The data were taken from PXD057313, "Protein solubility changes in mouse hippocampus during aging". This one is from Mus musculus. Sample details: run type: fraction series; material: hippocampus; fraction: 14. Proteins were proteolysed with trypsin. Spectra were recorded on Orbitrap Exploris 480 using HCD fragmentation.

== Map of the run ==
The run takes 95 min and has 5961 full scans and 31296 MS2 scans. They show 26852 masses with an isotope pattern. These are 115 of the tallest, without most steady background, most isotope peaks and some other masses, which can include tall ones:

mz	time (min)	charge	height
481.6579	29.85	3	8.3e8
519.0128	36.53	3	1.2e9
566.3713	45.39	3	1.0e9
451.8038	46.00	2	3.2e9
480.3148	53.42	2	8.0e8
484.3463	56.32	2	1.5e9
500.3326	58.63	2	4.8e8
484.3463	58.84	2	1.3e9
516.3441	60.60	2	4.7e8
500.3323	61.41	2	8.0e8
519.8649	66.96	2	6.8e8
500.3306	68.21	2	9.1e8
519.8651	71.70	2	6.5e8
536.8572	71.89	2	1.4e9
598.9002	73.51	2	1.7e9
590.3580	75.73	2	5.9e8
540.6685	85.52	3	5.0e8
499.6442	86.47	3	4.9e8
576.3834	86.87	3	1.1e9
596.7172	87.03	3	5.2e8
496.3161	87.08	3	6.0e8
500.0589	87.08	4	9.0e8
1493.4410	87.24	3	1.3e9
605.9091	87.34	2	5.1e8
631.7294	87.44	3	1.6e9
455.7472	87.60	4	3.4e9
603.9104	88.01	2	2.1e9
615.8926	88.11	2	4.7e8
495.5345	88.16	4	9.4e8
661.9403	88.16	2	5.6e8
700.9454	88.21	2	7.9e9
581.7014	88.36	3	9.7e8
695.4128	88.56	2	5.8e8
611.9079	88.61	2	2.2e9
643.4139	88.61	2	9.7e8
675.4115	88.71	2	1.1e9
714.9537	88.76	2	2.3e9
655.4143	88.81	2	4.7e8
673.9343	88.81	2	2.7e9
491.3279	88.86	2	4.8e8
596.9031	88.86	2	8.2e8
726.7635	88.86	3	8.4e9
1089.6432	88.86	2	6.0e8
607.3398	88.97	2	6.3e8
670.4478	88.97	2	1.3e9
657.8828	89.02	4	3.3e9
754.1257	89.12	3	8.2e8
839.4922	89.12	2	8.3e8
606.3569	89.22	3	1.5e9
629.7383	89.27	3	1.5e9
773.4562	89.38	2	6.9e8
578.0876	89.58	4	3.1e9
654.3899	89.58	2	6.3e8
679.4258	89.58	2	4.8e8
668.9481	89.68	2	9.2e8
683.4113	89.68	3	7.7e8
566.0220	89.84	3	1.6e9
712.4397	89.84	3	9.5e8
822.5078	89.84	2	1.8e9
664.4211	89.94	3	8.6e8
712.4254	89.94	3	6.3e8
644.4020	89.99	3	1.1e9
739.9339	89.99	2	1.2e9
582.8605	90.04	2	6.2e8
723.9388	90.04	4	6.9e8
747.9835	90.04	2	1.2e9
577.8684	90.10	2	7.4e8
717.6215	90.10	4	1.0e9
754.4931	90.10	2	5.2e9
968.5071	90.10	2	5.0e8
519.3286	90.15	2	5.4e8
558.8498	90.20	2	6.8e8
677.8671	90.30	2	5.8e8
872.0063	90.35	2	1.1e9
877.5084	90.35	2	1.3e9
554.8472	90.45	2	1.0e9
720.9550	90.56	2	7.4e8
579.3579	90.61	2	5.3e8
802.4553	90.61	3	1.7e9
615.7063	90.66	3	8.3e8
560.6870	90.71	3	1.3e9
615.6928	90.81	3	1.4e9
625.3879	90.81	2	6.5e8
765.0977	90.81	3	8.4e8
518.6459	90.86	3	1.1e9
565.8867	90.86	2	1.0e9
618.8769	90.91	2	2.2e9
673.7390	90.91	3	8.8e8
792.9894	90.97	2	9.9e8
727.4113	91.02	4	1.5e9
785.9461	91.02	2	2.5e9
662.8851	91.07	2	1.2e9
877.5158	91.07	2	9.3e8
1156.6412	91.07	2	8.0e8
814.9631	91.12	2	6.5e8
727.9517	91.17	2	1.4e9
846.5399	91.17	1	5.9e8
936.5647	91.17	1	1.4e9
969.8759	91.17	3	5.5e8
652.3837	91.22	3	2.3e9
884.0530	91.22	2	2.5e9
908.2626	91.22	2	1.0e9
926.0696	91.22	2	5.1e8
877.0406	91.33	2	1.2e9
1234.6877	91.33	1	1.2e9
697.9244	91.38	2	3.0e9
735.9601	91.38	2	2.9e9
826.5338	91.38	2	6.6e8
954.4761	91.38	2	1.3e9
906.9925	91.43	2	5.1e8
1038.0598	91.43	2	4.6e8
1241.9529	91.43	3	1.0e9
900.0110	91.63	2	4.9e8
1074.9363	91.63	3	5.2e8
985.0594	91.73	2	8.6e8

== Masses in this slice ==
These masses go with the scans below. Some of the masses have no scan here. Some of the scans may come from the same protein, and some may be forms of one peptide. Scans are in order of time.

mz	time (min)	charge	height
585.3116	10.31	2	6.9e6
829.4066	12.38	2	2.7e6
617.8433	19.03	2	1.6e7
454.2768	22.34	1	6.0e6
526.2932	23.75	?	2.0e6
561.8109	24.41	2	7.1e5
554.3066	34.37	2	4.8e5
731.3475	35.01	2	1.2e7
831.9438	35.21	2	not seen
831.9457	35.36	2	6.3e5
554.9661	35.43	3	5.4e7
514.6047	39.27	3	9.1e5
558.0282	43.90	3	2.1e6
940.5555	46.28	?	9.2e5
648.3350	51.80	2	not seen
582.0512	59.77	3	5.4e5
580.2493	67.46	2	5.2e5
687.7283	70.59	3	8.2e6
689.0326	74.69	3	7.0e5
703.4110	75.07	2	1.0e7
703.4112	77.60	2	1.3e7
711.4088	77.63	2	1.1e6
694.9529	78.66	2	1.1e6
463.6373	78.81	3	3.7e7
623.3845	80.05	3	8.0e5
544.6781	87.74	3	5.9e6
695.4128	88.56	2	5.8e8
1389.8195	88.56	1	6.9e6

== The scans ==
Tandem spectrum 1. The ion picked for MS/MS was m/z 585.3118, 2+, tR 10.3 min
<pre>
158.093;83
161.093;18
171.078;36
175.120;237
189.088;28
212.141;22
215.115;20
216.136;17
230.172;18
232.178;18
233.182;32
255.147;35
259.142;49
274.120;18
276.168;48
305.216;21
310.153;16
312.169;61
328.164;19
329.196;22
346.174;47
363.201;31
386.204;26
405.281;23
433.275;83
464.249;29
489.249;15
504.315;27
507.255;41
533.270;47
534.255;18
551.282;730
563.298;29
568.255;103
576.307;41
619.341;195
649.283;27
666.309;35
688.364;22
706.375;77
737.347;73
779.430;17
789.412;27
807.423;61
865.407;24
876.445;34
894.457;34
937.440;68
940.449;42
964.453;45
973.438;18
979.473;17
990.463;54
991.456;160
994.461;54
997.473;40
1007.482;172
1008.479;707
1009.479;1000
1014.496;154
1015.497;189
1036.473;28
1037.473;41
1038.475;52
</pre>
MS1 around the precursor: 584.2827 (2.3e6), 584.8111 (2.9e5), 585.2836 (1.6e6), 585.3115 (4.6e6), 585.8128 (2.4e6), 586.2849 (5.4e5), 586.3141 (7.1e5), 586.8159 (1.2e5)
Peak assignments:
* 175.12 = y1 +R
* 276.17 = y2 +T
* 363.20 = y3 +S
* 464.25 = y4 +T
* 551.28 = y5 +S
* 666.31 = y6 +D
* 737.35 = y7 +A
* 433.28 = b1 +(tmtpro)-Q
* 504.32 = b2 +A
* 619.34 = b3 +D
* 706.38 = b4 +S
* 807.42 = b5 +T
* 894.46 = b6 +S
* 158.09 = y1-NH3
* 259.14 = y2-NH3
* 346.17 = y3-NH3
* 533.27 = y5-H2O
* 534.26 = y5-NH3
* 649.28 = y6-NH3
* 688.36 = b4-H2O
* 789.41 = b5-H2O
* 876.45 = b6-H2O
* 405.28 = a1
* 779.43 = a5
* 576.31 = precursor-H2O++
* 305.22 = whole tag
What it could be:
1. (tmtpro)-QADSTSTR, 0.99
From: G protein-regulated inducer of neurite outgrowth 1 (Gprin1, Q3UNH4)

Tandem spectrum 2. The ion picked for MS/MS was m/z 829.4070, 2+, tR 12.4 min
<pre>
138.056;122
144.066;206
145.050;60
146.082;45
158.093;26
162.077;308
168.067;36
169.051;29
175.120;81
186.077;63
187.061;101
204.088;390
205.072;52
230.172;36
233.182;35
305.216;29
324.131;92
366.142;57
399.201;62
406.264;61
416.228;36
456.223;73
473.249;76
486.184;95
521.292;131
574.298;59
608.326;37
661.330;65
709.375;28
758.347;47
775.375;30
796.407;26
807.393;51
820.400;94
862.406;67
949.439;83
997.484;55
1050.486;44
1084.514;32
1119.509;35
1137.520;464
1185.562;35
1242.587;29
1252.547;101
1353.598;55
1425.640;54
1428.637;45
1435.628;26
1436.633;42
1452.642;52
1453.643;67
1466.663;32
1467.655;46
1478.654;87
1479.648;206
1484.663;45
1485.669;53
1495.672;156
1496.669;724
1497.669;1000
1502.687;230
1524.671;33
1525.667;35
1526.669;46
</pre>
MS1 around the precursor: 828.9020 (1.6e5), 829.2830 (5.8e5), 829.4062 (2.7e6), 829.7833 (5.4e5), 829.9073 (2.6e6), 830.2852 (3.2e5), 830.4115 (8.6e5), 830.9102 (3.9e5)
Peak assignments:
* 175.12 = y1 +R
* 416.23 = y4 +PSG
* 473.25 = y5 +G
* 574.30 = y6 +T
* 661.33 = y7 +S
* 775.38 = y8 +N
* 862.41 = y9 +S
* 949.44 = y10 +S
* 1050.49 = y11 +T
* 1137.52 = y12 +S
* 1252.55 = y13 +D
* 406.26 = b1 +(tmtpro)-T
* 521.29 = b2 +D
* 608.33 = b3 +S
* 709.38 = b4 +T
* 796.41 = b5 +S
* 997.48 = b7 +SN
* 1084.51 = b8 +S
* 1185.56 = b9 +T
* 1242.59 = b10 +G
* 158.09 = y1-NH3
* 399.20 = y4-NH3
* 456.22 = y5-NH3
* 758.35 = y8-NH3
* 1119.51 = y12-H2O
* 1466.66 = b13-NH3
* 820.40 = precursor-H2O++
* 305.22 = whole tag
* 1467.66 = b13-NH3 iso1
What it could be:
1. (tmtpro)-TDSTSSNSTGPSGR, 0.99
From: G protein-regulated inducer of neurite outgrowth 1 (Gprin1, Q3UNH4)

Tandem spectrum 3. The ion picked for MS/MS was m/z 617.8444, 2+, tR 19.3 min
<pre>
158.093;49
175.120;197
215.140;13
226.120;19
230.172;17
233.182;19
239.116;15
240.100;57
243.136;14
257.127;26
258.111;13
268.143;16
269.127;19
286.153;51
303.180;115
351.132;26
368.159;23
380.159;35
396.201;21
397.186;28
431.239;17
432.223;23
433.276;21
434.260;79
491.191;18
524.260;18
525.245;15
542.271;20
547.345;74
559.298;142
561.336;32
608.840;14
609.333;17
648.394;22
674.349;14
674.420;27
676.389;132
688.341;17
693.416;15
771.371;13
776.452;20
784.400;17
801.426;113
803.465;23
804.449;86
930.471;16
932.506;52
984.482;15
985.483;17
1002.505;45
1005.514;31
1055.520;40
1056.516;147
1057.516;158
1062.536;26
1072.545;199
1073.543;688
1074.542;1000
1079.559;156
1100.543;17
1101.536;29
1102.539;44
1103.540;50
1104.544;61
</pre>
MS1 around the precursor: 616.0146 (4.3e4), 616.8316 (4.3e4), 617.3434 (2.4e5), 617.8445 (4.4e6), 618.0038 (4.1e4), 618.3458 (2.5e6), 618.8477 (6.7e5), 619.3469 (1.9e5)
Peak assignments:
* 175.12 = y1 +R
* 303.18 = y2 +Q
* 431.24 = y3 +Q
* 559.30 = y4 +Q
* 688.34 = y5 +E
* 801.43 = y6 +L
* 434.26 = b1 +(tmtpro)-E
* 547.35 = b2 +L
* 676.39 = b3 +E
* 804.45 = b4 +Q
* 932.51 = b5 +Q
* 158.09 = y1-NH3
* 286.15 = y2-NH3
* 542.27 = y4-NH3
* 784.40 = y6-NH3
* 648.39 = a3
* 776.45 = a4
* 608.84 = precursor-H2O++
* 609.33 = precursor-NH3++
What it could be:
1. (tmtpro)-ELEQQQR, 0.99
From: Protein piccolo (Pclo, Q9QYX7)

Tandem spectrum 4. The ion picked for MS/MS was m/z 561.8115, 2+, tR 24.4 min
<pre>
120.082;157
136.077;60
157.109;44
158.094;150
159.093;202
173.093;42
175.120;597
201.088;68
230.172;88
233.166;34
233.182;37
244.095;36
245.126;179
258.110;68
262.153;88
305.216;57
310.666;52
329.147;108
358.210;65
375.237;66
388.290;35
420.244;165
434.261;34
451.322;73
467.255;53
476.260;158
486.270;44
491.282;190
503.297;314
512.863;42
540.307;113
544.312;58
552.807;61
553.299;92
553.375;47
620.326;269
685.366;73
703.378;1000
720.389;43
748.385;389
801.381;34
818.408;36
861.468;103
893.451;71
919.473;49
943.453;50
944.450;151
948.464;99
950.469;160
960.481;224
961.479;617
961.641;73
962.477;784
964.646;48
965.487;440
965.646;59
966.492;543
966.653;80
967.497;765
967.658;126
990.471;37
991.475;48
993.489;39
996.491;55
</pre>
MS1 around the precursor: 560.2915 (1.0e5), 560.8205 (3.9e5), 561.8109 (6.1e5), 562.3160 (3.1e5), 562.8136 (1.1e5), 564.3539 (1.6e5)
Peak assignments:
* 175.12 = y1 +R
* 262.15 = y2 +S
* 375.24 = y3 +L
* 503.30 = y4 +Q
* 703.38 = y6 +AE
* 420.24 = b1 +(tmtpro)-D
* 491.28 = b2 +A
* 620.33 = b3 +E
* 748.39 = b4 +Q
* 861.47 = b5 +L
* 157.11 = y1-H2O
* 158.09 = y1-NH3
* 245.13 = y2-NH3
* 358.21 = y3-NH3
* 486.27 = y4-NH3
* 685.37 = y6-H2O
* 720.39 = a4
* 552.81 = precursor-H2O++
* 553.30 = precursor-NH3++
* 329.15 = AEQ internal
* 305.22 = whole tag
What it could be:
1. (tmtpro)-DAEQLSR, 0.99
From: Dual specificity protein phosphatase 22 (Dusp22, Q99N11)

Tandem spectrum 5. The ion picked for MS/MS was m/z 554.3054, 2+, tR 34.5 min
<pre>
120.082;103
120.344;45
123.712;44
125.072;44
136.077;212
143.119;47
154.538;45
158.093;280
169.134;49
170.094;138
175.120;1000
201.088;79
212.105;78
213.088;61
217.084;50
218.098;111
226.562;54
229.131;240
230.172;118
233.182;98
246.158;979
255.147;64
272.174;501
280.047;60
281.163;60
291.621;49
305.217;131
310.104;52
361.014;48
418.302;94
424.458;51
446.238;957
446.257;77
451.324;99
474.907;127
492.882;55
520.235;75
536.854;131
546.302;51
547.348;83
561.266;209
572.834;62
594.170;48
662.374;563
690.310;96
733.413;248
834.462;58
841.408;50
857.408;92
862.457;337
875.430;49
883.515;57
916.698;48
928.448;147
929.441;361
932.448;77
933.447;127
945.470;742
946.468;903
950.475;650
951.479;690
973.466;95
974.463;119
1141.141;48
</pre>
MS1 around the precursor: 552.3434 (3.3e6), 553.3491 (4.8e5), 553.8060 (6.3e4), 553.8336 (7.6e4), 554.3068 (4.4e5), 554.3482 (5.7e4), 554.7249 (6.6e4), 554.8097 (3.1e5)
Peak assignments:
* 175.12 = y1 +R
* 246.16 = y2 +A
* 446.24 = y4 +AE
* 561.27 = y5 +D
* 690.31 = y6 +E
* 418.30 = b1 +(tmtpro)-L
* 547.35 = b2 +E
* 662.37 = b3 +D
* 733.41 = b4 +A
* 862.46 = b5 +E
* 158.09 = y1-NH3
* 229.13 = y2-NH3
* 834.46 = a5
* 201.09 = AE internal
* 305.22 = whole tag
What it could be:
1. (tmtpro)-LEDAEAR, 0.85
2. anything else, 0.15
From: Pentraxin-related protein PTX3 (Ptx3, P48759)

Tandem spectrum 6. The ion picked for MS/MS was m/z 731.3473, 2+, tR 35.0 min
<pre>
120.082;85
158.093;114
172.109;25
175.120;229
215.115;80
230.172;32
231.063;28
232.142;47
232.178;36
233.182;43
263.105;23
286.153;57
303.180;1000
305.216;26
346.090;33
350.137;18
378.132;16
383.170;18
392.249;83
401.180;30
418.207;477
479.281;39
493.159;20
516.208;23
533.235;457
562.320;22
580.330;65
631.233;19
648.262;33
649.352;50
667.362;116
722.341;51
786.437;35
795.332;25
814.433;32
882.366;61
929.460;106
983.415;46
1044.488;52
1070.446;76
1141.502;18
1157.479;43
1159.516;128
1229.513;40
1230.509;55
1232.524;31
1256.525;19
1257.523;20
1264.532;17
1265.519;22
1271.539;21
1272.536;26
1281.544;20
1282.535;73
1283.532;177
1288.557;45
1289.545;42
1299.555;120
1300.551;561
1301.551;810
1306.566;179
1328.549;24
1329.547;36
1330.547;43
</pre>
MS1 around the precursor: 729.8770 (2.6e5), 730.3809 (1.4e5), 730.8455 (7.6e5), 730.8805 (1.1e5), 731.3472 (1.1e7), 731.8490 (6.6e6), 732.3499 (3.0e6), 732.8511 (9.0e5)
Peak assignments:
* 175.12 = y1 +R
* 232.14 = y2 +G
* 303.18 = y3 +A
* 418.21 = y4 +D
* 533.24 = y5 +D
* 648.26 = y6 +D
* 795.33 = y7 +F
* 882.37 = y8 +S
* 983.42 = y9 +T
* 1070.45 = y10 +S
* 392.25 = b1 +(tmtpro)-S
* 479.28 = b2 +S
* 580.33 = b3 +T
* 667.36 = b4 +S
* 814.43 = b5 +F
* 929.46 = b6 +D
* 1044.49 = b7 +D
* 1159.52 = b8 +D
* 158.09 = y1-NH3
* 215.12 = y2-NH3
* 286.15 = y3-NH3
* 401.18 = y4-NH3
* 516.21 = y5-NH3
* 631.23 = y6-NH3
* 562.32 = b3-H2O
* 649.35 = b4-H2O
* 1141.50 = b8-H2O
* 786.44 = a5
* 722.34 = precursor-H2O++
* 231.06 = DD internal
* 263.11 = FD internal
* 346.09 = DDD internal
* 350.14 = SFD internal
* 378.13 = FDD internal
* 493.16 = FDDD internal
* 120.08 = imm F
* 305.22 = whole tag
What it could be:
1. (tmtpro)-SSTSFDDDAGR, 0.99
From: Protein piccolo (Pclo, Q9QYX7)

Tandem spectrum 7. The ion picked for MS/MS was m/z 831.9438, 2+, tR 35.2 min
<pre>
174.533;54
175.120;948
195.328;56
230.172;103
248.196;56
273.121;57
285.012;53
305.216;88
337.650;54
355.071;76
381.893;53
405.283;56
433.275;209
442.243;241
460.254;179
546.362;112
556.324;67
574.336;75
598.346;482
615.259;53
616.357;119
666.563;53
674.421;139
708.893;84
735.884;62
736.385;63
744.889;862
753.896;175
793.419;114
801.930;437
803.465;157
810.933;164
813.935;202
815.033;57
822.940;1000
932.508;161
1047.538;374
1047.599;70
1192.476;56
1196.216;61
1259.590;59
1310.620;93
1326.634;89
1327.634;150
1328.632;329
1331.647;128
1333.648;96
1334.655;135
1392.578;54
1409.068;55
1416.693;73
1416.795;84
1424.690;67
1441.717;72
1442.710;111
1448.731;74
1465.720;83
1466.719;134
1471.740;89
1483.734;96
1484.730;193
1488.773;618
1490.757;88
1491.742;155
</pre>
Peak assignments:
* 175.12 = y1 +R
* 460.25 = y4 +GID
* 616.36 = y5 +R
* 433.28 = b1 +(tmtpro)-Q
* 546.36 = b2 +L
* 674.42 = b3 +Q
* 803.47 = b4 +E
* 932.51 = b5 +E
* 1047.54 = b6 +D
* 1488.77 = b10
* 744.89 = b10++
* 273.12 = y2-NH3
* 442.24 = y4-H2O
* 598.35 = y5-H2O
* 1471.74 = b10-NH3
* 735.88 = b10-H2O++
* 405.28 = a1
* 822.94 = precursor-H2O++
* 305.22 = whole tag
* 736.39 = b10-H2O++ iso1
What it could be:
1. (tmtpro)-QLQEEDRGIDR, 0.99
From: Calcium uniporter protein, mitochondrial (Mcu, Q3UMR5)

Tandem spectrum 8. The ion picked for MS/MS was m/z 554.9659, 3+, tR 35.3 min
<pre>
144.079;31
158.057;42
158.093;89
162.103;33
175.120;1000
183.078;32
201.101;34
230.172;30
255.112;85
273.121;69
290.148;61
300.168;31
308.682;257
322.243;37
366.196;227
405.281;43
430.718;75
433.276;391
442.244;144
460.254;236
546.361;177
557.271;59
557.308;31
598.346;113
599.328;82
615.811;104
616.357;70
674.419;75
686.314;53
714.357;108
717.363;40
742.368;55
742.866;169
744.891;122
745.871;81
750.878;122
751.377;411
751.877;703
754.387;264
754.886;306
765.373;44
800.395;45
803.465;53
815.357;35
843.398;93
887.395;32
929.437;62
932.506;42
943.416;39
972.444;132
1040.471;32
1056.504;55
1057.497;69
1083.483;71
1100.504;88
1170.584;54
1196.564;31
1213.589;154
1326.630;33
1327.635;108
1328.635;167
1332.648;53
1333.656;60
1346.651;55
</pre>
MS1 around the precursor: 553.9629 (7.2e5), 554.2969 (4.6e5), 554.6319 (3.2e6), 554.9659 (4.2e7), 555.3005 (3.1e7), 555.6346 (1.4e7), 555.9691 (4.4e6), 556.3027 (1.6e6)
Same neutral mass as scan 7, at another charge and at about the same time. The peaks in common include that scan's b2, b3, b4, b5, b10++, y1, y4 and y5.
Peak assignments:
* 175.12 = y1 +R
* 290.15 = y2 +D
* 460.25 = y4 +GI
* 616.36 = y5 +R
* 308.68 = y5++
* 366.20 = y6++ +D
* 430.72 = y7++ +E
* 615.81 = y10++ +LQE
* 433.28 = b1 +(tmtpro)-Q
* 546.36 = b2 +L
* 674.42 = b3 +Q
* 803.47 = b4 +E
* 932.51 = b5 +E
* 744.89 = b10++
* 158.09 = y1-NH3
* 273.12 = y2-NH3
* 442.24 = y4-H2O
* 598.35 = y5-H2O
* 599.33 = y5-NH3
* 300.17 = y5-NH3++
* 714.36 = y6-NH3
* 843.40 = y7-NH3
* 972.44 = y8-NH3
* 1100.50 = y9-NH3
* 1213.59 = y10-NH3
* 405.28 = a1
What it could be:
1. (tmtpro)-QLQEEDRGIDR, 0.99
From: Calcium uniporter protein, mitochondrial (Mcu, Q3UMR5)

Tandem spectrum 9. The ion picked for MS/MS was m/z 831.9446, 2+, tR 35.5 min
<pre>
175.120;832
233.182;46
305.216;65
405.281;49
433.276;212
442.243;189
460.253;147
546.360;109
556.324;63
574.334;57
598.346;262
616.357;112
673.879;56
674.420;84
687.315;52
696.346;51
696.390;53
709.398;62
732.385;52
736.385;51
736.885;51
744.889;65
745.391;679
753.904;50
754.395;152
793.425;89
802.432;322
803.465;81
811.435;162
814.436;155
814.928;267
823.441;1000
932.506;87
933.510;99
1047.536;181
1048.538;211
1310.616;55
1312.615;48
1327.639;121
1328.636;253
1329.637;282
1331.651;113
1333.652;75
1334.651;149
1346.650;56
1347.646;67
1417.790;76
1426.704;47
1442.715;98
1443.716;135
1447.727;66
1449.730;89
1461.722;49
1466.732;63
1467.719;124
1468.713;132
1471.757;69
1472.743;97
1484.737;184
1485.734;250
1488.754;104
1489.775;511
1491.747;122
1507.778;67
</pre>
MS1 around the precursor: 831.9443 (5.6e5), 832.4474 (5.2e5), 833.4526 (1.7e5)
The same neutral mass as scan 8, in a different charge state and at about the same time. Recurring here: that scan's b2, b3, b4, b5, b10++, y1, y4 and y5.
Peak assignments:
* 175.12 = y1 +R
* 460.25 = y4 +GID
* 616.36 = y5 +R
* 433.28 = b1 +(tmtpro)-Q
* 546.36 = b2 +L
* 674.42 = b3 +Q
* 803.47 = b4 +E
* 932.51 = b5 +E
* 1047.54 = b6 +D
* 744.89 = b10++
* 442.24 = y4-H2O
* 598.35 = y5-H2O
* 1471.76 = b10-NH3
* 405.28 = a1
* 305.22 = whole tag
* 933.51 = b5 iso1
* 1048.54 = b6 iso1
What it could be:
1. (tmtpro)-QLQEEDRGIDR, 0.99
From: Calcium uniporter protein, mitochondrial (Mcu, Q3UMR5)

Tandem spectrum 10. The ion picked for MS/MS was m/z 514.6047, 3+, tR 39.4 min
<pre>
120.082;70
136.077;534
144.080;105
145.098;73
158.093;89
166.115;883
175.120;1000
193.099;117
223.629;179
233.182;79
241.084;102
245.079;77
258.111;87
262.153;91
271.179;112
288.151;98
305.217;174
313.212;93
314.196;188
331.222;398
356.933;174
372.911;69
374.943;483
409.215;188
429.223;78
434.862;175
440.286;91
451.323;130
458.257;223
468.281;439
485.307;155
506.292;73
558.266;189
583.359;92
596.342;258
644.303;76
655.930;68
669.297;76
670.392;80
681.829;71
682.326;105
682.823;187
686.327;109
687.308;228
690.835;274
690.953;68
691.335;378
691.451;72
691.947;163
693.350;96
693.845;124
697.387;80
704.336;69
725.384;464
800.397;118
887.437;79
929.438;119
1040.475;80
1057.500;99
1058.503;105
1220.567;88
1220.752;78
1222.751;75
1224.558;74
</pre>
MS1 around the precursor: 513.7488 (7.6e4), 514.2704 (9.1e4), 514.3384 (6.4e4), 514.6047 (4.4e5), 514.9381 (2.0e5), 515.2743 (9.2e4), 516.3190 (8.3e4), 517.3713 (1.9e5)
Peak assignments:
* 175.12 = y1 +R
* 331.22 = y2 +R
* 166.12 = y2++
* 223.63 = y3++ +D
* 288.15 = y4++ +E
* 704.34 = y5 +E
* 409.22 = y6++ +I
* 468.28 = b1 +(tmtpro)-Y
* 596.34 = b2 +Q
* 725.38 = b3 +E
* 158.09 = y1-NH3
* 313.21 = y2-H2O
* 314.20 = y2-NH3
* 429.22 = y3-NH3
* 558.27 = y4-NH3
* 686.33 = y5-H2O
* 687.31 = y5-NH3
* 800.40 = y6-NH3
* 929.44 = y7-NH3
* 1057.50 = y8-NH3
* 440.29 = a1
* 697.39 = a3
* 245.08 = ED internal
* 258.11 = QE internal
* 136.08 = imm Y
* 305.22 = whole tag
* 1058.50 = y8-NH3 iso1
What it could be:
1. (tmtpro)-YQEIEEDRR, 0.99
From: Coiled-coil domain-containing protein 9B (Ccdc9b, A3KGF9)

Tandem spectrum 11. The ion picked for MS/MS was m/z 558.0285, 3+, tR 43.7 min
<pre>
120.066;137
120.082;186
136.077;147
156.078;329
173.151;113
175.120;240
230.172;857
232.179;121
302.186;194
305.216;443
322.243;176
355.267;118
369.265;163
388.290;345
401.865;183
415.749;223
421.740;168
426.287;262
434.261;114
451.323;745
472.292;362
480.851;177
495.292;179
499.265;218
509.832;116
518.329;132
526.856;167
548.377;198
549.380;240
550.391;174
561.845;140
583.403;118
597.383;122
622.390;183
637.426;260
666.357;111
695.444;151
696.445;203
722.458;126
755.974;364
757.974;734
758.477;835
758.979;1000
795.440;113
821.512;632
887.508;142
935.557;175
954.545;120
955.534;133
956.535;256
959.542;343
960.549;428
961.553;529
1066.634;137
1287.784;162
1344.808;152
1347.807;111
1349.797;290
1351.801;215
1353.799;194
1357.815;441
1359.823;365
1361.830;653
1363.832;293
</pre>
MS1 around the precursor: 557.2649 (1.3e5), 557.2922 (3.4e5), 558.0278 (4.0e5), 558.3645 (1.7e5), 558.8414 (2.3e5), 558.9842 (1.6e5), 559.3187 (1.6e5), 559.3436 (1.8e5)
Peak assignments:
* 451.32 = y1 +K(tmtpro)
* 550.39 = y2 +V
* 637.43 = y3 +S
* 821.51 = y5 +PS
* 935.56 = y6 +N
* 369.27 = b1++ +(tmtpro)-K(tmtpro)
* 426.29 = b2++ +N
* 518.33 = b4++ +PS
* 561.85 = b5++ +S
* 305.22 = whole tag
What it could be:
1. (tmtpro)-K(tmtpro)NPSSVK(tmtpro), 0.98
From: Protein VAC14 homolog (Vac14, Q80WQ2)

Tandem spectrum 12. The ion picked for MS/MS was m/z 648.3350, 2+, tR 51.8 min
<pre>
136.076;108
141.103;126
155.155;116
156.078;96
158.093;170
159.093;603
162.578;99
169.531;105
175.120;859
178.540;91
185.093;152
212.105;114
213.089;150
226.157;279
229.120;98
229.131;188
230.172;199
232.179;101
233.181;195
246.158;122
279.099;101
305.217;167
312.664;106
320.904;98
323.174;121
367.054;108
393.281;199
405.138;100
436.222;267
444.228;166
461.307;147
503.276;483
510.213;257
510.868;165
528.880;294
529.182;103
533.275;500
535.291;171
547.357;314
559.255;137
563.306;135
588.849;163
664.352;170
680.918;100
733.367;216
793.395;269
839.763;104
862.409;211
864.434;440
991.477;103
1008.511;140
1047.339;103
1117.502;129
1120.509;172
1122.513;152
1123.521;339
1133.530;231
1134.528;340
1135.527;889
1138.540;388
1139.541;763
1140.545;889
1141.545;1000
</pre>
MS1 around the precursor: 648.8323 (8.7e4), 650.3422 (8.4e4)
Peak assignments:
* 175.12 = y1 +R
* 246.16 = y2 +A
* 503.28 = y4 +AW
* 733.37 = y6 +TE
* 862.41 = y7 +E
* 563.31 = b2 +(tmtpro)-EE
* 664.35 = b3 +T
* 793.40 = b4 +E
* 864.43 = b5 +A
* 158.09 = y1-NH3
* 229.13 = y2-NH3
* 159.09 = imm W
* 305.22 = whole tag
What it could be:
1. (tmtpro)-EETEAWAR, 0.99
From: Polyamine deacetylase HDAC10 (Hdac10, Q6P3E7)

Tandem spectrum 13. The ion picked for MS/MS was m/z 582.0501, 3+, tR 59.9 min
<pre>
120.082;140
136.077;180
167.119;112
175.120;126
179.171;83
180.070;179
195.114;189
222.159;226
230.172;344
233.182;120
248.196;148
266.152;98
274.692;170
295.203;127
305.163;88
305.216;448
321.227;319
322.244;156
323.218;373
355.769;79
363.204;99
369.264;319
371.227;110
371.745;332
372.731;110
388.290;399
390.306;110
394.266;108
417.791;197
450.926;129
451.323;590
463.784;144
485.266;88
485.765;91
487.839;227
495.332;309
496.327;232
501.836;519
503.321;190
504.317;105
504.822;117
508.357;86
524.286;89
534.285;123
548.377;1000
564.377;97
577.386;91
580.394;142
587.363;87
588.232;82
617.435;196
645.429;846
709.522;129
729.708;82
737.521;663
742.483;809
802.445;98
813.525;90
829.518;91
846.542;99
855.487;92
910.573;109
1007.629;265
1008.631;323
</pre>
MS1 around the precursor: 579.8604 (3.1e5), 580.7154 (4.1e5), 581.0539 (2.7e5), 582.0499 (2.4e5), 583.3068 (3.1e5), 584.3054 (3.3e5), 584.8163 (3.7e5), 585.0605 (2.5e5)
Peak assignments:
* 451.32 = y1 +K(tmtpro)
* 548.38 = y2 +P
* 274.69 = y2++
* 645.43 = y3 +P
* 323.22 = y3++
* 742.48 = y4 +P
* 371.75 = y4++
* 813.53 = y5 +A
* 910.57 = y6 +P
* 1007.63 = y7 +P
* 504.32 = y7++
* 737.52 = b1 +(tmtpro)-K(tmtpro)
* 369.26 = b1++
* 417.79 = b2++ +P
* 501.84 = b4++ +PA
* 709.52 = a1
* 167.12 = PP-CO internal
* 195.11 = PP internal
* 266.15 = PPA internal
* 363.20 = PPAP internal
* 305.22 = whole tag
* 504.82 = y7++ iso1
* 1008.63 = y7 iso1
What it could be:
1. (tmtpro)-K(tmtpro)PPAPPPK(tmtpro), 0.99
From: Pleckstrin homology domain-containing family O member 2 (Plekho2, Q8K124)

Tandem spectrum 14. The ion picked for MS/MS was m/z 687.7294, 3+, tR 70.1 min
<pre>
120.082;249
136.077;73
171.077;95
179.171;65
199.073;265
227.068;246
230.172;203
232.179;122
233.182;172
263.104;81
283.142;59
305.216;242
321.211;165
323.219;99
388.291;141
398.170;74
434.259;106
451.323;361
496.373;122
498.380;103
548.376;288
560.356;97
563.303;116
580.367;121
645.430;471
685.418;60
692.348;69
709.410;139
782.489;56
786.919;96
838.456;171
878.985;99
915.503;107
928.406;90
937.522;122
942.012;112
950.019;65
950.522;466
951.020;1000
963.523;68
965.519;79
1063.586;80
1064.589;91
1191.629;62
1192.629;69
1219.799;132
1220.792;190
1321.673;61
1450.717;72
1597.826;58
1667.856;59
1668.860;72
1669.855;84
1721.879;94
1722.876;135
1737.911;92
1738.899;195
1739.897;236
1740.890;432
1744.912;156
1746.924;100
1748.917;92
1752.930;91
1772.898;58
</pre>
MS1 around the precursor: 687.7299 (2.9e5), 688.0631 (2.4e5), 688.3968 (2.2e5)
Peak assignments:
* 451.32 = y1 +K(tmtpro)
* 580.37 = y2 +E
* 709.41 = y3 +E
* 838.46 = y4 +E
* 937.52 = y5 +V
* 685.42 = y6++ +K(tmtpro)
* 434.26 = b1 +(tmtpro)-E
* 563.30 = b2 +E
* 692.35 = b3 +E
* 305.22 = whole tag
What it could be:
1. (tmtpro)-EEEK(tmtpro)VEEEK(tmtpro), 0.90
From: Neurofilament medium polypeptide (Nefm, P08553)

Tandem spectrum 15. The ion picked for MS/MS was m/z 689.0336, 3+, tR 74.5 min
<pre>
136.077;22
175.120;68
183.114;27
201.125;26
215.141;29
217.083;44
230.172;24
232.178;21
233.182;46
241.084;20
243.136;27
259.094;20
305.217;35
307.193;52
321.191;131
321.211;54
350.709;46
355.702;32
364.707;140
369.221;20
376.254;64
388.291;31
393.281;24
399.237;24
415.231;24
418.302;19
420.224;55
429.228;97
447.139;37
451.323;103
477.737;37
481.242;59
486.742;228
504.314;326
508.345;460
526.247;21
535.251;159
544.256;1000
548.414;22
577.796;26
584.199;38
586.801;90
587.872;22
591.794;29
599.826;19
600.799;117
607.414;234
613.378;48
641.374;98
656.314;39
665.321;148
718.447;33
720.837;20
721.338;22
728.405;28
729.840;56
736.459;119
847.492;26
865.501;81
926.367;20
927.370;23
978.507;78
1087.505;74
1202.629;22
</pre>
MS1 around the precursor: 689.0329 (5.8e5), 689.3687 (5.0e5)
Peak assignments:
* 451.32 = y1 +K(tmtpro)
* 508.35 = y2 +G
* 607.41 = y3 +V
* 736.46 = y4 +E
* 865.50 = y5 +E
* 376.25 = b1 +(tmtpro)-A
* 504.31 = b2 +Q
* 641.37 = b3 +H
* 321.19 = b3++
* 728.41 = b4 +S
* 364.71 = b4++
* 429.23 = b5++ +E
* 486.74 = b6++ +D
* 1087.51 = b7 +D
* 544.26 = b7++
* 600.80 = b8++ +L
* 665.32 = b9++ +E
* 729.84 = b10++ +E
* 718.45 = y4-H2O
* 847.49 = y5-H2O
* 355.70 = b4-H2O++
* 420.22 = b5-H2O++
* 477.74 = b6-H2O++
* 535.25 = b7-H2O++
* 591.79 = b8-H2O++
* 656.31 = b9-H2O++
* 720.84 = b10-H2O++
* 613.38 = a3
* 215.14 = LE-CO internal
* 217.08 = SE internal
* 241.08 = EE-H2O internal
* 243.14 = LE internal
* 259.09 = EE internal
* 447.14 = SEDD internal
* 305.22 = whole tag
* 721.34 = b10-H2O++ iso1
What it could be:
1. (tmtpro)-AQHSEDDLEEVGK(tmtpro), 0.99
From: HEAT repeat-containing protein 1 (Heatr1, G3X9B1)

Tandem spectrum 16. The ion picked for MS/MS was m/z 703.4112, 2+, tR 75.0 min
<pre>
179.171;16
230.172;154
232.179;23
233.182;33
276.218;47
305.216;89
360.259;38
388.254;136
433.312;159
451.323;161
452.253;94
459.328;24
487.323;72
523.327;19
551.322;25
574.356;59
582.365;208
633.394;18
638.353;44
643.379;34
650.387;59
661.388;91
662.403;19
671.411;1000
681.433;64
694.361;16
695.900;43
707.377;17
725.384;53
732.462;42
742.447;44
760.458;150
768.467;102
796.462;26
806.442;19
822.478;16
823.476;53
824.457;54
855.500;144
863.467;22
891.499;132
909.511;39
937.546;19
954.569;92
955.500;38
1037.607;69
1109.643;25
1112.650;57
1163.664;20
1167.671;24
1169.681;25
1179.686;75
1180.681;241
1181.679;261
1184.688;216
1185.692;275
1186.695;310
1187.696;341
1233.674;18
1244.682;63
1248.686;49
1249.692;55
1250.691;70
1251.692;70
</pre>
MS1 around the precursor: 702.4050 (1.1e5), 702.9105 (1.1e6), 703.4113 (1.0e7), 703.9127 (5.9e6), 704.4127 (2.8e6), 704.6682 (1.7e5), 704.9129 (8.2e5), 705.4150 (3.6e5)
Peak assignments:
* 451.32 = y1 +K(tmtpro)
* 582.37 = y2 +M
* 681.43 = y3 +V
* 768.47 = y4 +S
* 855.50 = y5 +S
* 954.57 = y6 +V
* 452.25 = b1 +(tmtpro)-M(ox)
* 551.32 = b2 +V
* 638.35 = b3 +S
* 725.38 = b4 +S
* 824.46 = b5 +V
* 955.50 = b6 +M
* 433.31 = y1-H2O
* 937.55 = y6-NH3
* 487.32 = b2-CH4SO
* 574.36 = b3-CH4SO
* 661.39 = b4-CH4SO
* 707.38 = b4-H2O
* 760.46 = b5-CH4SO
* 806.44 = b5-H2O
* 891.50 = b6-CH4SO
* 523.33 = a2
* 796.46 = a5
* 671.41 = precursor-CH4SO++
* 305.22 = whole tag
What it could be:
1. (tmtpro)-M(ox)VSSVMK(tmtpro), 0.99
From: Neuron-specific calcium-binding protein hippocalcin (Hpca, P84075) (or a close relative)

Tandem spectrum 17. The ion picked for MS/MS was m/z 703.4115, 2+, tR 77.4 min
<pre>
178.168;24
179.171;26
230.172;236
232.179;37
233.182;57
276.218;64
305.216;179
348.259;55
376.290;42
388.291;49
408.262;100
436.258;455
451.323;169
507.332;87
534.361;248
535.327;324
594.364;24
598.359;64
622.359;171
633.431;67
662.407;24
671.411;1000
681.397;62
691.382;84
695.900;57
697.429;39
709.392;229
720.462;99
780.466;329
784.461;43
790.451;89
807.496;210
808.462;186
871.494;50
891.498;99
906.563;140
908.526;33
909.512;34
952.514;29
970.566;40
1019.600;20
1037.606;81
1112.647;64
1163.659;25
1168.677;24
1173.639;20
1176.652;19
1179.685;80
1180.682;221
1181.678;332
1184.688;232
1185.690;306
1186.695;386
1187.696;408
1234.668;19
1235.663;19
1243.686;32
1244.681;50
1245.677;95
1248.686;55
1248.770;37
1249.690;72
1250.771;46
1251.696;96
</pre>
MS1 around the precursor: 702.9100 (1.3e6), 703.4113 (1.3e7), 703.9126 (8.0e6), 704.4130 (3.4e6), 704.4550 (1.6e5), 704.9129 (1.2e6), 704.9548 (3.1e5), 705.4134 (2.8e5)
Peak assignments:
* 451.32 = y1 +K(tmtpro)
* 598.36 = y2 +M(ox)
* 697.43 = y3 +V
* 784.46 = y4 +S
* 871.49 = y5 +S
* 970.57 = y6 +V
* 436.26 = b1 +(tmtpro)-M
* 535.33 = b2 +V
* 622.36 = b3 +S
* 709.39 = b4 +S
* 808.46 = b5 +V
* 534.36 = y2-CH4SO
* 633.43 = y3-CH4SO
* 720.46 = y4-CH4SO
* 807.50 = y5-CH4SO
* 906.56 = y6-CH4SO
* 691.38 = b4-H2O
* 790.45 = b5-H2O
* 891.50 = b6-CH4SO
* 408.26 = a1
* 507.33 = a2
* 594.36 = a3
* 681.40 = a4
* 780.47 = a5
* 671.41 = precursor-CH4SO++
* 305.22 = whole tag
What it could be:
1. (tmtpro)-MVSSVM(ox)K(tmtpro), 0.99
From: Neuron-specific calcium-binding protein hippocalcin (Hpca, P84075) (or a close relative)

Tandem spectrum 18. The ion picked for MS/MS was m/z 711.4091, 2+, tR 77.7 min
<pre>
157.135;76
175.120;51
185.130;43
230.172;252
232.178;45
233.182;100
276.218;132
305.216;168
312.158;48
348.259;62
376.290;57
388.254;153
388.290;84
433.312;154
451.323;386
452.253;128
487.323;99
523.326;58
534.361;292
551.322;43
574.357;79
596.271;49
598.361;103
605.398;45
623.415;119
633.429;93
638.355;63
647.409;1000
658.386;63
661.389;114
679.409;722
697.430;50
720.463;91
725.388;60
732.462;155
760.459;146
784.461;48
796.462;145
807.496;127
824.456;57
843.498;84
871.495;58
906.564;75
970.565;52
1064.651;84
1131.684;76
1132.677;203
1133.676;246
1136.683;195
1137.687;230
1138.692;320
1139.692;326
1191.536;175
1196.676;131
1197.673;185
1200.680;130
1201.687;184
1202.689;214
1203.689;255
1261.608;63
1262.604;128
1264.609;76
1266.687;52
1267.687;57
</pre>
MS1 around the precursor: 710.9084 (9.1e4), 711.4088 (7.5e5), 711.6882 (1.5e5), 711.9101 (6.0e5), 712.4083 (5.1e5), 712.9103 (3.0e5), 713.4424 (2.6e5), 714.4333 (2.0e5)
Compared with scan 17, the neutral mass is about 16.00 Da heavier. The peaks in common include that scan's y1, y2, y3, y4, y5 and y6. Shifted by that mass: scan 17's b1 to 452.25, b2 to 551.32, b3 to 638.36, b4 to 725.39, b5 to 824.46.
Peak assignments:
* 451.32 = y1 +K(tmtpro)
* 598.36 = y2 +M(ox)
* 697.43 = y3 +V
* 784.46 = y4 +S
* 871.50 = y5 +S
* 970.57 = y6 +V
* 452.25 = b1 +(tmtpro)-M(ox)
* 551.32 = b2 +V
* 638.36 = b3 +S
* 725.39 = b4 +S
* 824.46 = b5 +V
* 433.31 = y1-H2O
* 534.36 = y2-CH4SO
* 633.43 = y3-CH4SO
* 720.46 = y4-CH4SO
* 807.50 = y5-CH4SO
* 906.56 = y6-CH4SO
* 487.32 = b2-CH4SO
* 574.36 = b3-CH4SO
* 661.39 = b4-CH4SO
* 760.46 = b5-CH4SO
* 523.33 = a2
* 796.46 = a5
* 679.41 = precursor-CH4SO++
* 305.22 = whole tag
What it could be:
1. (tmtpro)-M(ox)VSSVM(ox)K(tmtpro), 0.90
From: Neuron-specific calcium-binding protein hippocalcin (Hpca, P84075) (or a close relative)

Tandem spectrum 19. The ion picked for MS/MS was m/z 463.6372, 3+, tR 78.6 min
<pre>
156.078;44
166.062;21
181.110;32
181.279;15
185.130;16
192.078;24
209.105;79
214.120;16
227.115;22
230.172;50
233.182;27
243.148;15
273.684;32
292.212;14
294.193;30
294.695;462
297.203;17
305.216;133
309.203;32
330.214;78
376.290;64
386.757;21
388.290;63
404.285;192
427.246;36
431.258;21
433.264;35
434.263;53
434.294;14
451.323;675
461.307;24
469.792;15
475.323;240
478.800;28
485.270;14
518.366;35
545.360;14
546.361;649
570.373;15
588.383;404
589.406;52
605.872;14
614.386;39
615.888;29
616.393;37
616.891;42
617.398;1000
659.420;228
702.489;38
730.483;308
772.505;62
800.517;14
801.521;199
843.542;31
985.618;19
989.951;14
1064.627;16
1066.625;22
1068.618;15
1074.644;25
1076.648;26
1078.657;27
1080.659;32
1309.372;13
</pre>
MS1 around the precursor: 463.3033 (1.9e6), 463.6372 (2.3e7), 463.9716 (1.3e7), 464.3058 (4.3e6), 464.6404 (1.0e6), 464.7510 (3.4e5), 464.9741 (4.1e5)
Peak assignments:
* 451.32 = y1 +K(tmtpro)
* 588.38 = y2 +H
* 294.70 = y2++
* 659.42 = y3 +A
* 330.21 = y3++
* 772.51 = y4 +I
* 386.76 = y4++
* 843.54 = y5 +A
* 546.36 = b2 +(tmtpro)-QI
* 617.40 = b3 +A
* 730.48 = b4 +I
* 801.52 = b5 +A
* 469.79 = b6++ +H
* 434.29 = y1-NH3
* 570.37 = y2-H2O
* 518.37 = a2
* 589.41 = a3
* 702.49 = a4
* 181.11 = AH-CO internal
* 185.13 = IA internal
* 209.11 = AH internal
* 305.22 = whole tag
What it could be:
1. (tmtpro)-QIAIAHK(tmtpro), 0.75
2. anything else, 0.25

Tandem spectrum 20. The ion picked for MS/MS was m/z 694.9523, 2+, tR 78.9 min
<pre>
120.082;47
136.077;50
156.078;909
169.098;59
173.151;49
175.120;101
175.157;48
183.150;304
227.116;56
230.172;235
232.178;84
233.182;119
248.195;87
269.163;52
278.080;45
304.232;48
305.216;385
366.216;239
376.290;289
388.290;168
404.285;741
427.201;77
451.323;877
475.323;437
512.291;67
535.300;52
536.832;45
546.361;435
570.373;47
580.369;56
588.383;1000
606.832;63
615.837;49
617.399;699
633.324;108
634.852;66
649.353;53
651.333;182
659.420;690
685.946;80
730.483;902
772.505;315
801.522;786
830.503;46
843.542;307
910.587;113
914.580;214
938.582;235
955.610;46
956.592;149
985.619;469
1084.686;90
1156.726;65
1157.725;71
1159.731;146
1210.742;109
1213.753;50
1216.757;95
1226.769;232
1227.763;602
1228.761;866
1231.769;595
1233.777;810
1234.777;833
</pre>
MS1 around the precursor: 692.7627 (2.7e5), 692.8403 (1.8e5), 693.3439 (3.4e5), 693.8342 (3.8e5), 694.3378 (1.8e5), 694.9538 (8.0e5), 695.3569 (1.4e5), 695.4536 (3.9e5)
Peak assignments:
* 451.32 = y1 +K(tmtpro)
* 588.38 = y2 +H
* 659.42 = y3 +A
* 772.51 = y4 +I
* 843.54 = y5 +A
* 546.36 = b2 +(tmtpro)-QI
* 617.40 = b3 +A
* 730.48 = b4 +I
* 801.52 = b5 +A
* 938.58 = b6 +H
* 570.37 = y2-H2O
* 910.59 = a6
* 685.95 = precursor-H2O++
* 305.22 = whole tag
What it could be:
1. (tmtpro)-QIAIAHK(tmtpro), 0.35
2. (tmtpro)-QIAAIHK(tmtpro), 0.25
3. anything else, 0.40
Two adjacent residues could be the other way round.

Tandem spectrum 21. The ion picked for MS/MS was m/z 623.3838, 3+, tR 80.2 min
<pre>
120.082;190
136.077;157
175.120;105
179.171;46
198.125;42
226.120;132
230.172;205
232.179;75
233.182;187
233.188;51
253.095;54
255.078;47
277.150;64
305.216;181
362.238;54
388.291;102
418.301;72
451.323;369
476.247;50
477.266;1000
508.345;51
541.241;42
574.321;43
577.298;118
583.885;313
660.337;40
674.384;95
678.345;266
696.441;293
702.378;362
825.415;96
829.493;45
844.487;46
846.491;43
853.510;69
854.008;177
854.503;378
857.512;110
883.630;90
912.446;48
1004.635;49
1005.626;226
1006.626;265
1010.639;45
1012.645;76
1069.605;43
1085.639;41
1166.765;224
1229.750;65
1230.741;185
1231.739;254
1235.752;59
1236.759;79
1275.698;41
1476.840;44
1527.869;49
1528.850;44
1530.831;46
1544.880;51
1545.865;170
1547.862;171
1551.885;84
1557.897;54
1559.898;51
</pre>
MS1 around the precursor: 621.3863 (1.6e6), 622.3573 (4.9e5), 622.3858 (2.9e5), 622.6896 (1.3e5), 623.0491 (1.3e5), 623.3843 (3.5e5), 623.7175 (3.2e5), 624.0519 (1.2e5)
Peak assignments:
* 451.32 = y1 +K(tmtpro)
* 883.63 = y2 +K(tmtpro)
* 1166.77 = y4 +PW
* 583.89 = y4++
* 696.44 = y6++ +PQ
* 362.24 = b1 +(tmtpro)-G
* 477.27 = b2 +D
* 574.32 = b3 +P
* 702.38 = b4 +Q
* 674.38 = a4
* 305.22 = whole tag
What it could be:
1. (tmtpro)-GDPQPWK(tmtpro)K(tmtpro), 0.99
From: G protein-regulated inducer of neurite outgrowth 1 (Gprin1, Q3UNH4)

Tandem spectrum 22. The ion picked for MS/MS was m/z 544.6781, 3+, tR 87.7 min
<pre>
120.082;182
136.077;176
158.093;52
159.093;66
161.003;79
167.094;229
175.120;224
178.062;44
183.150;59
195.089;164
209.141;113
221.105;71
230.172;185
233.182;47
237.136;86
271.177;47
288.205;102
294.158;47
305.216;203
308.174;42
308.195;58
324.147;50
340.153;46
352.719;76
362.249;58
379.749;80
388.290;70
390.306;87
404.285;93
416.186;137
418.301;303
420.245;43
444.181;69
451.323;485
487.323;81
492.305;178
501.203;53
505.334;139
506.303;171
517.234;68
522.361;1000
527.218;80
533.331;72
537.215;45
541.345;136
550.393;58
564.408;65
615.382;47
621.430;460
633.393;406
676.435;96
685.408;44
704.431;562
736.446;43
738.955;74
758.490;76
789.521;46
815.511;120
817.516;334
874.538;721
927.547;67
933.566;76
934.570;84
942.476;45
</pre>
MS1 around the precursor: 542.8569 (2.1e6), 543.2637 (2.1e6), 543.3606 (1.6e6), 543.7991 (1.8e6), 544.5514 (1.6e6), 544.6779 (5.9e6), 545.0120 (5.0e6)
Peak assignments:
* 451.32 = y1 +K(tmtpro)
* 522.36 = y2 +A
* 621.43 = y3 +V
* 758.49 = y4 +H
* 379.75 = y4++
* 815.51 = y5 +G
* 418.30 = b1 +(tmtpro)-I
* 505.33 = b2 +S
* 633.39 = b3 +Q
* 704.43 = b4 +A
* 817.52 = b5 +L
* 874.54 = b6 +G
* 506.30 = b7++ +H
* 487.32 = b2-H2O
* 615.38 = b3-H2O
* 390.31 = a1
* 676.44 = a4
* 789.52 = a5
* 167.09 = GH-CO internal
* 195.09 = GH internal
* 209.14 = HV-CO internal
* 237.14 = HV internal
* 294.16 = GHV internal
* 308.17 = LGH internal
* 305.22 = whole tag
What it could be:
1. (tmtpro)-ISQALGHVAK(tmtpro), 0.99
From: E3 ubiquitin-protein ligase RNF25 (Rnf25, Q9QZR0)

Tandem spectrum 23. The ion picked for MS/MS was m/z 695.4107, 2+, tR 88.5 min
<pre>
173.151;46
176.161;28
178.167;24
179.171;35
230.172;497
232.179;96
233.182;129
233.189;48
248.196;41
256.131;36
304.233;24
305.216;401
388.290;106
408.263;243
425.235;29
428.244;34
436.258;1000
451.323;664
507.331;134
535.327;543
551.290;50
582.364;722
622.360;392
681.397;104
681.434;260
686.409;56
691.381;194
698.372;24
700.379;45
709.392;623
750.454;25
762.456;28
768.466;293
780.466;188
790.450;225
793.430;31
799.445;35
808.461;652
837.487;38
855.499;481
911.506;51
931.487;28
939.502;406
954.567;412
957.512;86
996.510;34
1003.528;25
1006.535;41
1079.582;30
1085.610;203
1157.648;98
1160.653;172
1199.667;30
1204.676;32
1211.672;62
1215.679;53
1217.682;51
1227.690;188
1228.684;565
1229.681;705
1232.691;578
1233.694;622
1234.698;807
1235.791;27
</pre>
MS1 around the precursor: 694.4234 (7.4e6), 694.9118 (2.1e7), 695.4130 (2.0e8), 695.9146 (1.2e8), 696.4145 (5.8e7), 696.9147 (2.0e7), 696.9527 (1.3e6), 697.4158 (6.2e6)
Compared with scan 16, this peptide measures about 16.00 Da lighter. The peaks in common include that scan's y1, y2, y3, y4, y5 and y6. Moved by the same mass: that scan's b1 to 436.26, b2 to 535.33, b3 to 622.36, b4 to 709.39, b5 to 808.46.
Peak assignments:
* 451.32 = y1 +K(tmtpro)
* 582.36 = y2 +M
* 681.43 = y3 +V
* 768.47 = y4 +S
* 855.50 = y5 +S
* 954.57 = y6 +V
* 436.26 = b1 +(tmtpro)-M
* 535.33 = b2 +V
* 622.36 = b3 +S
* 709.39 = b4 +S
* 808.46 = b5 +V
* 939.50 = b6 +M
* 750.45 = y4-H2O
* 837.49 = y5-H2O
* 691.38 = b4-H2O
* 790.45 = b5-H2O
* 408.26 = a1
* 507.33 = a2
* 681.40 = a4
* 780.47 = a5
* 911.51 = a6
* 686.41 = precursor-H2O++
* 305.22 = whole tag
What it could be:
1. (tmtpro)-MVSSVMK(tmtpro), 0.99
From: Neuron-specific calcium-binding protein hippocalcin (Hpca, P84075) (or a close relative)

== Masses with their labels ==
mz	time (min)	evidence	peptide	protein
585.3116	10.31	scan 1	(tmtpro)-QADSTSTR	Gprin1
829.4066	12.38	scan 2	(tmtpro)-TDSTSSNSTGPSGR	Gprin1
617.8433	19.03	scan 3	(tmtpro)-ELEQQQR	Pclo
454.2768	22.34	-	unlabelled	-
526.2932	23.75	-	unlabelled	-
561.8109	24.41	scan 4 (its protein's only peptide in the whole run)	(tmtpro)-DAEQLSR	Dusp22 (rests on one peptide)
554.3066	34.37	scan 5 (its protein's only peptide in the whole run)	(tmtpro)-LEDAEAR	Ptx3 (rests on one peptide)
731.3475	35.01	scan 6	(tmtpro)-SSTSFDDDAGR	Pclo
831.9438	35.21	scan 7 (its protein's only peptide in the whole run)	(tmtpro)-QLQEEDRGIDR	Mcu (rests on one peptide)
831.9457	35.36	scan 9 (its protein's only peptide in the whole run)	(tmtpro)-QLQEEDRGIDR	Mcu (rests on one peptide)
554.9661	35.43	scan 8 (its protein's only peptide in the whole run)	(tmtpro)-QLQEEDRGIDR	Mcu (rests on one peptide)
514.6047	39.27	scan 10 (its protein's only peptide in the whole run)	(tmtpro)-YQEIEEDRR	Ccdc9b (rests on one peptide)
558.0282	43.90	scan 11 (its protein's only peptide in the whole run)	(tmtpro)-K(tmtpro)NPSSVK(tmtpro)	Vac14 (rests on one peptide)
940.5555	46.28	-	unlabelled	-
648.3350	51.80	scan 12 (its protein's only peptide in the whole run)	(tmtpro)-EETEAWAR	Hdac10 (rests on one peptide)
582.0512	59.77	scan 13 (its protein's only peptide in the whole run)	(tmtpro)-K(tmtpro)PPAPPPK(tmtpro)	Plekho2 (rests on one peptide)
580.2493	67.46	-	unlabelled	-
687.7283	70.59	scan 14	(tmtpro)-EEEK(tmtpro)VEEEK(tmtpro)	Nefm
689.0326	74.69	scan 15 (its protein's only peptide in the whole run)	(tmtpro)-AQHSEDDLEEVGK(tmtpro)	Heatr1 (rests on one peptide)
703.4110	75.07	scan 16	(tmtpro)-M(ox)VSSVMK(tmtpro)	Hpca (or a close relative)
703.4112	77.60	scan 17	(tmtpro)-MVSSVM(ox)K(tmtpro)	Hpca (or a close relative)
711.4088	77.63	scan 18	(tmtpro)-M(ox)VSSVM(ox)K(tmtpro)	Hpca (or a close relative)
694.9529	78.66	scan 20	(tmtpro)-QIAIAHK(tmtpro) (only a guess)	-
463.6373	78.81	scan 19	(tmtpro)-QIAIAHK(tmtpro) (uncertain)	-
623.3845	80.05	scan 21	(tmtpro)-GDPQPWK(tmtpro)K(tmtpro)	Gprin1
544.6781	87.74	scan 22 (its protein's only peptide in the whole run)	(tmtpro)-ISQALGHVAK(tmtpro)	Rnf25 (rests on one peptide)
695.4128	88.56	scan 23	(tmtpro)-MVSSVMK(tmtpro)	Hpca (or a close relative)
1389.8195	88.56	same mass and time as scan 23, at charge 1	(tmtpro)-MVSSVMK(tmtpro)	Hpca (or a close relative)

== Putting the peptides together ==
- Scans 1, 2 and 21: 3 peptides of G protein-regulated inducer of neurite outgrowth 1 (Gprin1, Q3UNH4). These scans cover residues 113-120, 343-356 and 459-466 of its 932 residues.
- Scans 3 and 6: 2 peptides of Protein piccolo (Pclo, Q9QYX7). These scans cover residues 1550-1560 and 1729-1735 of its 5068 residues.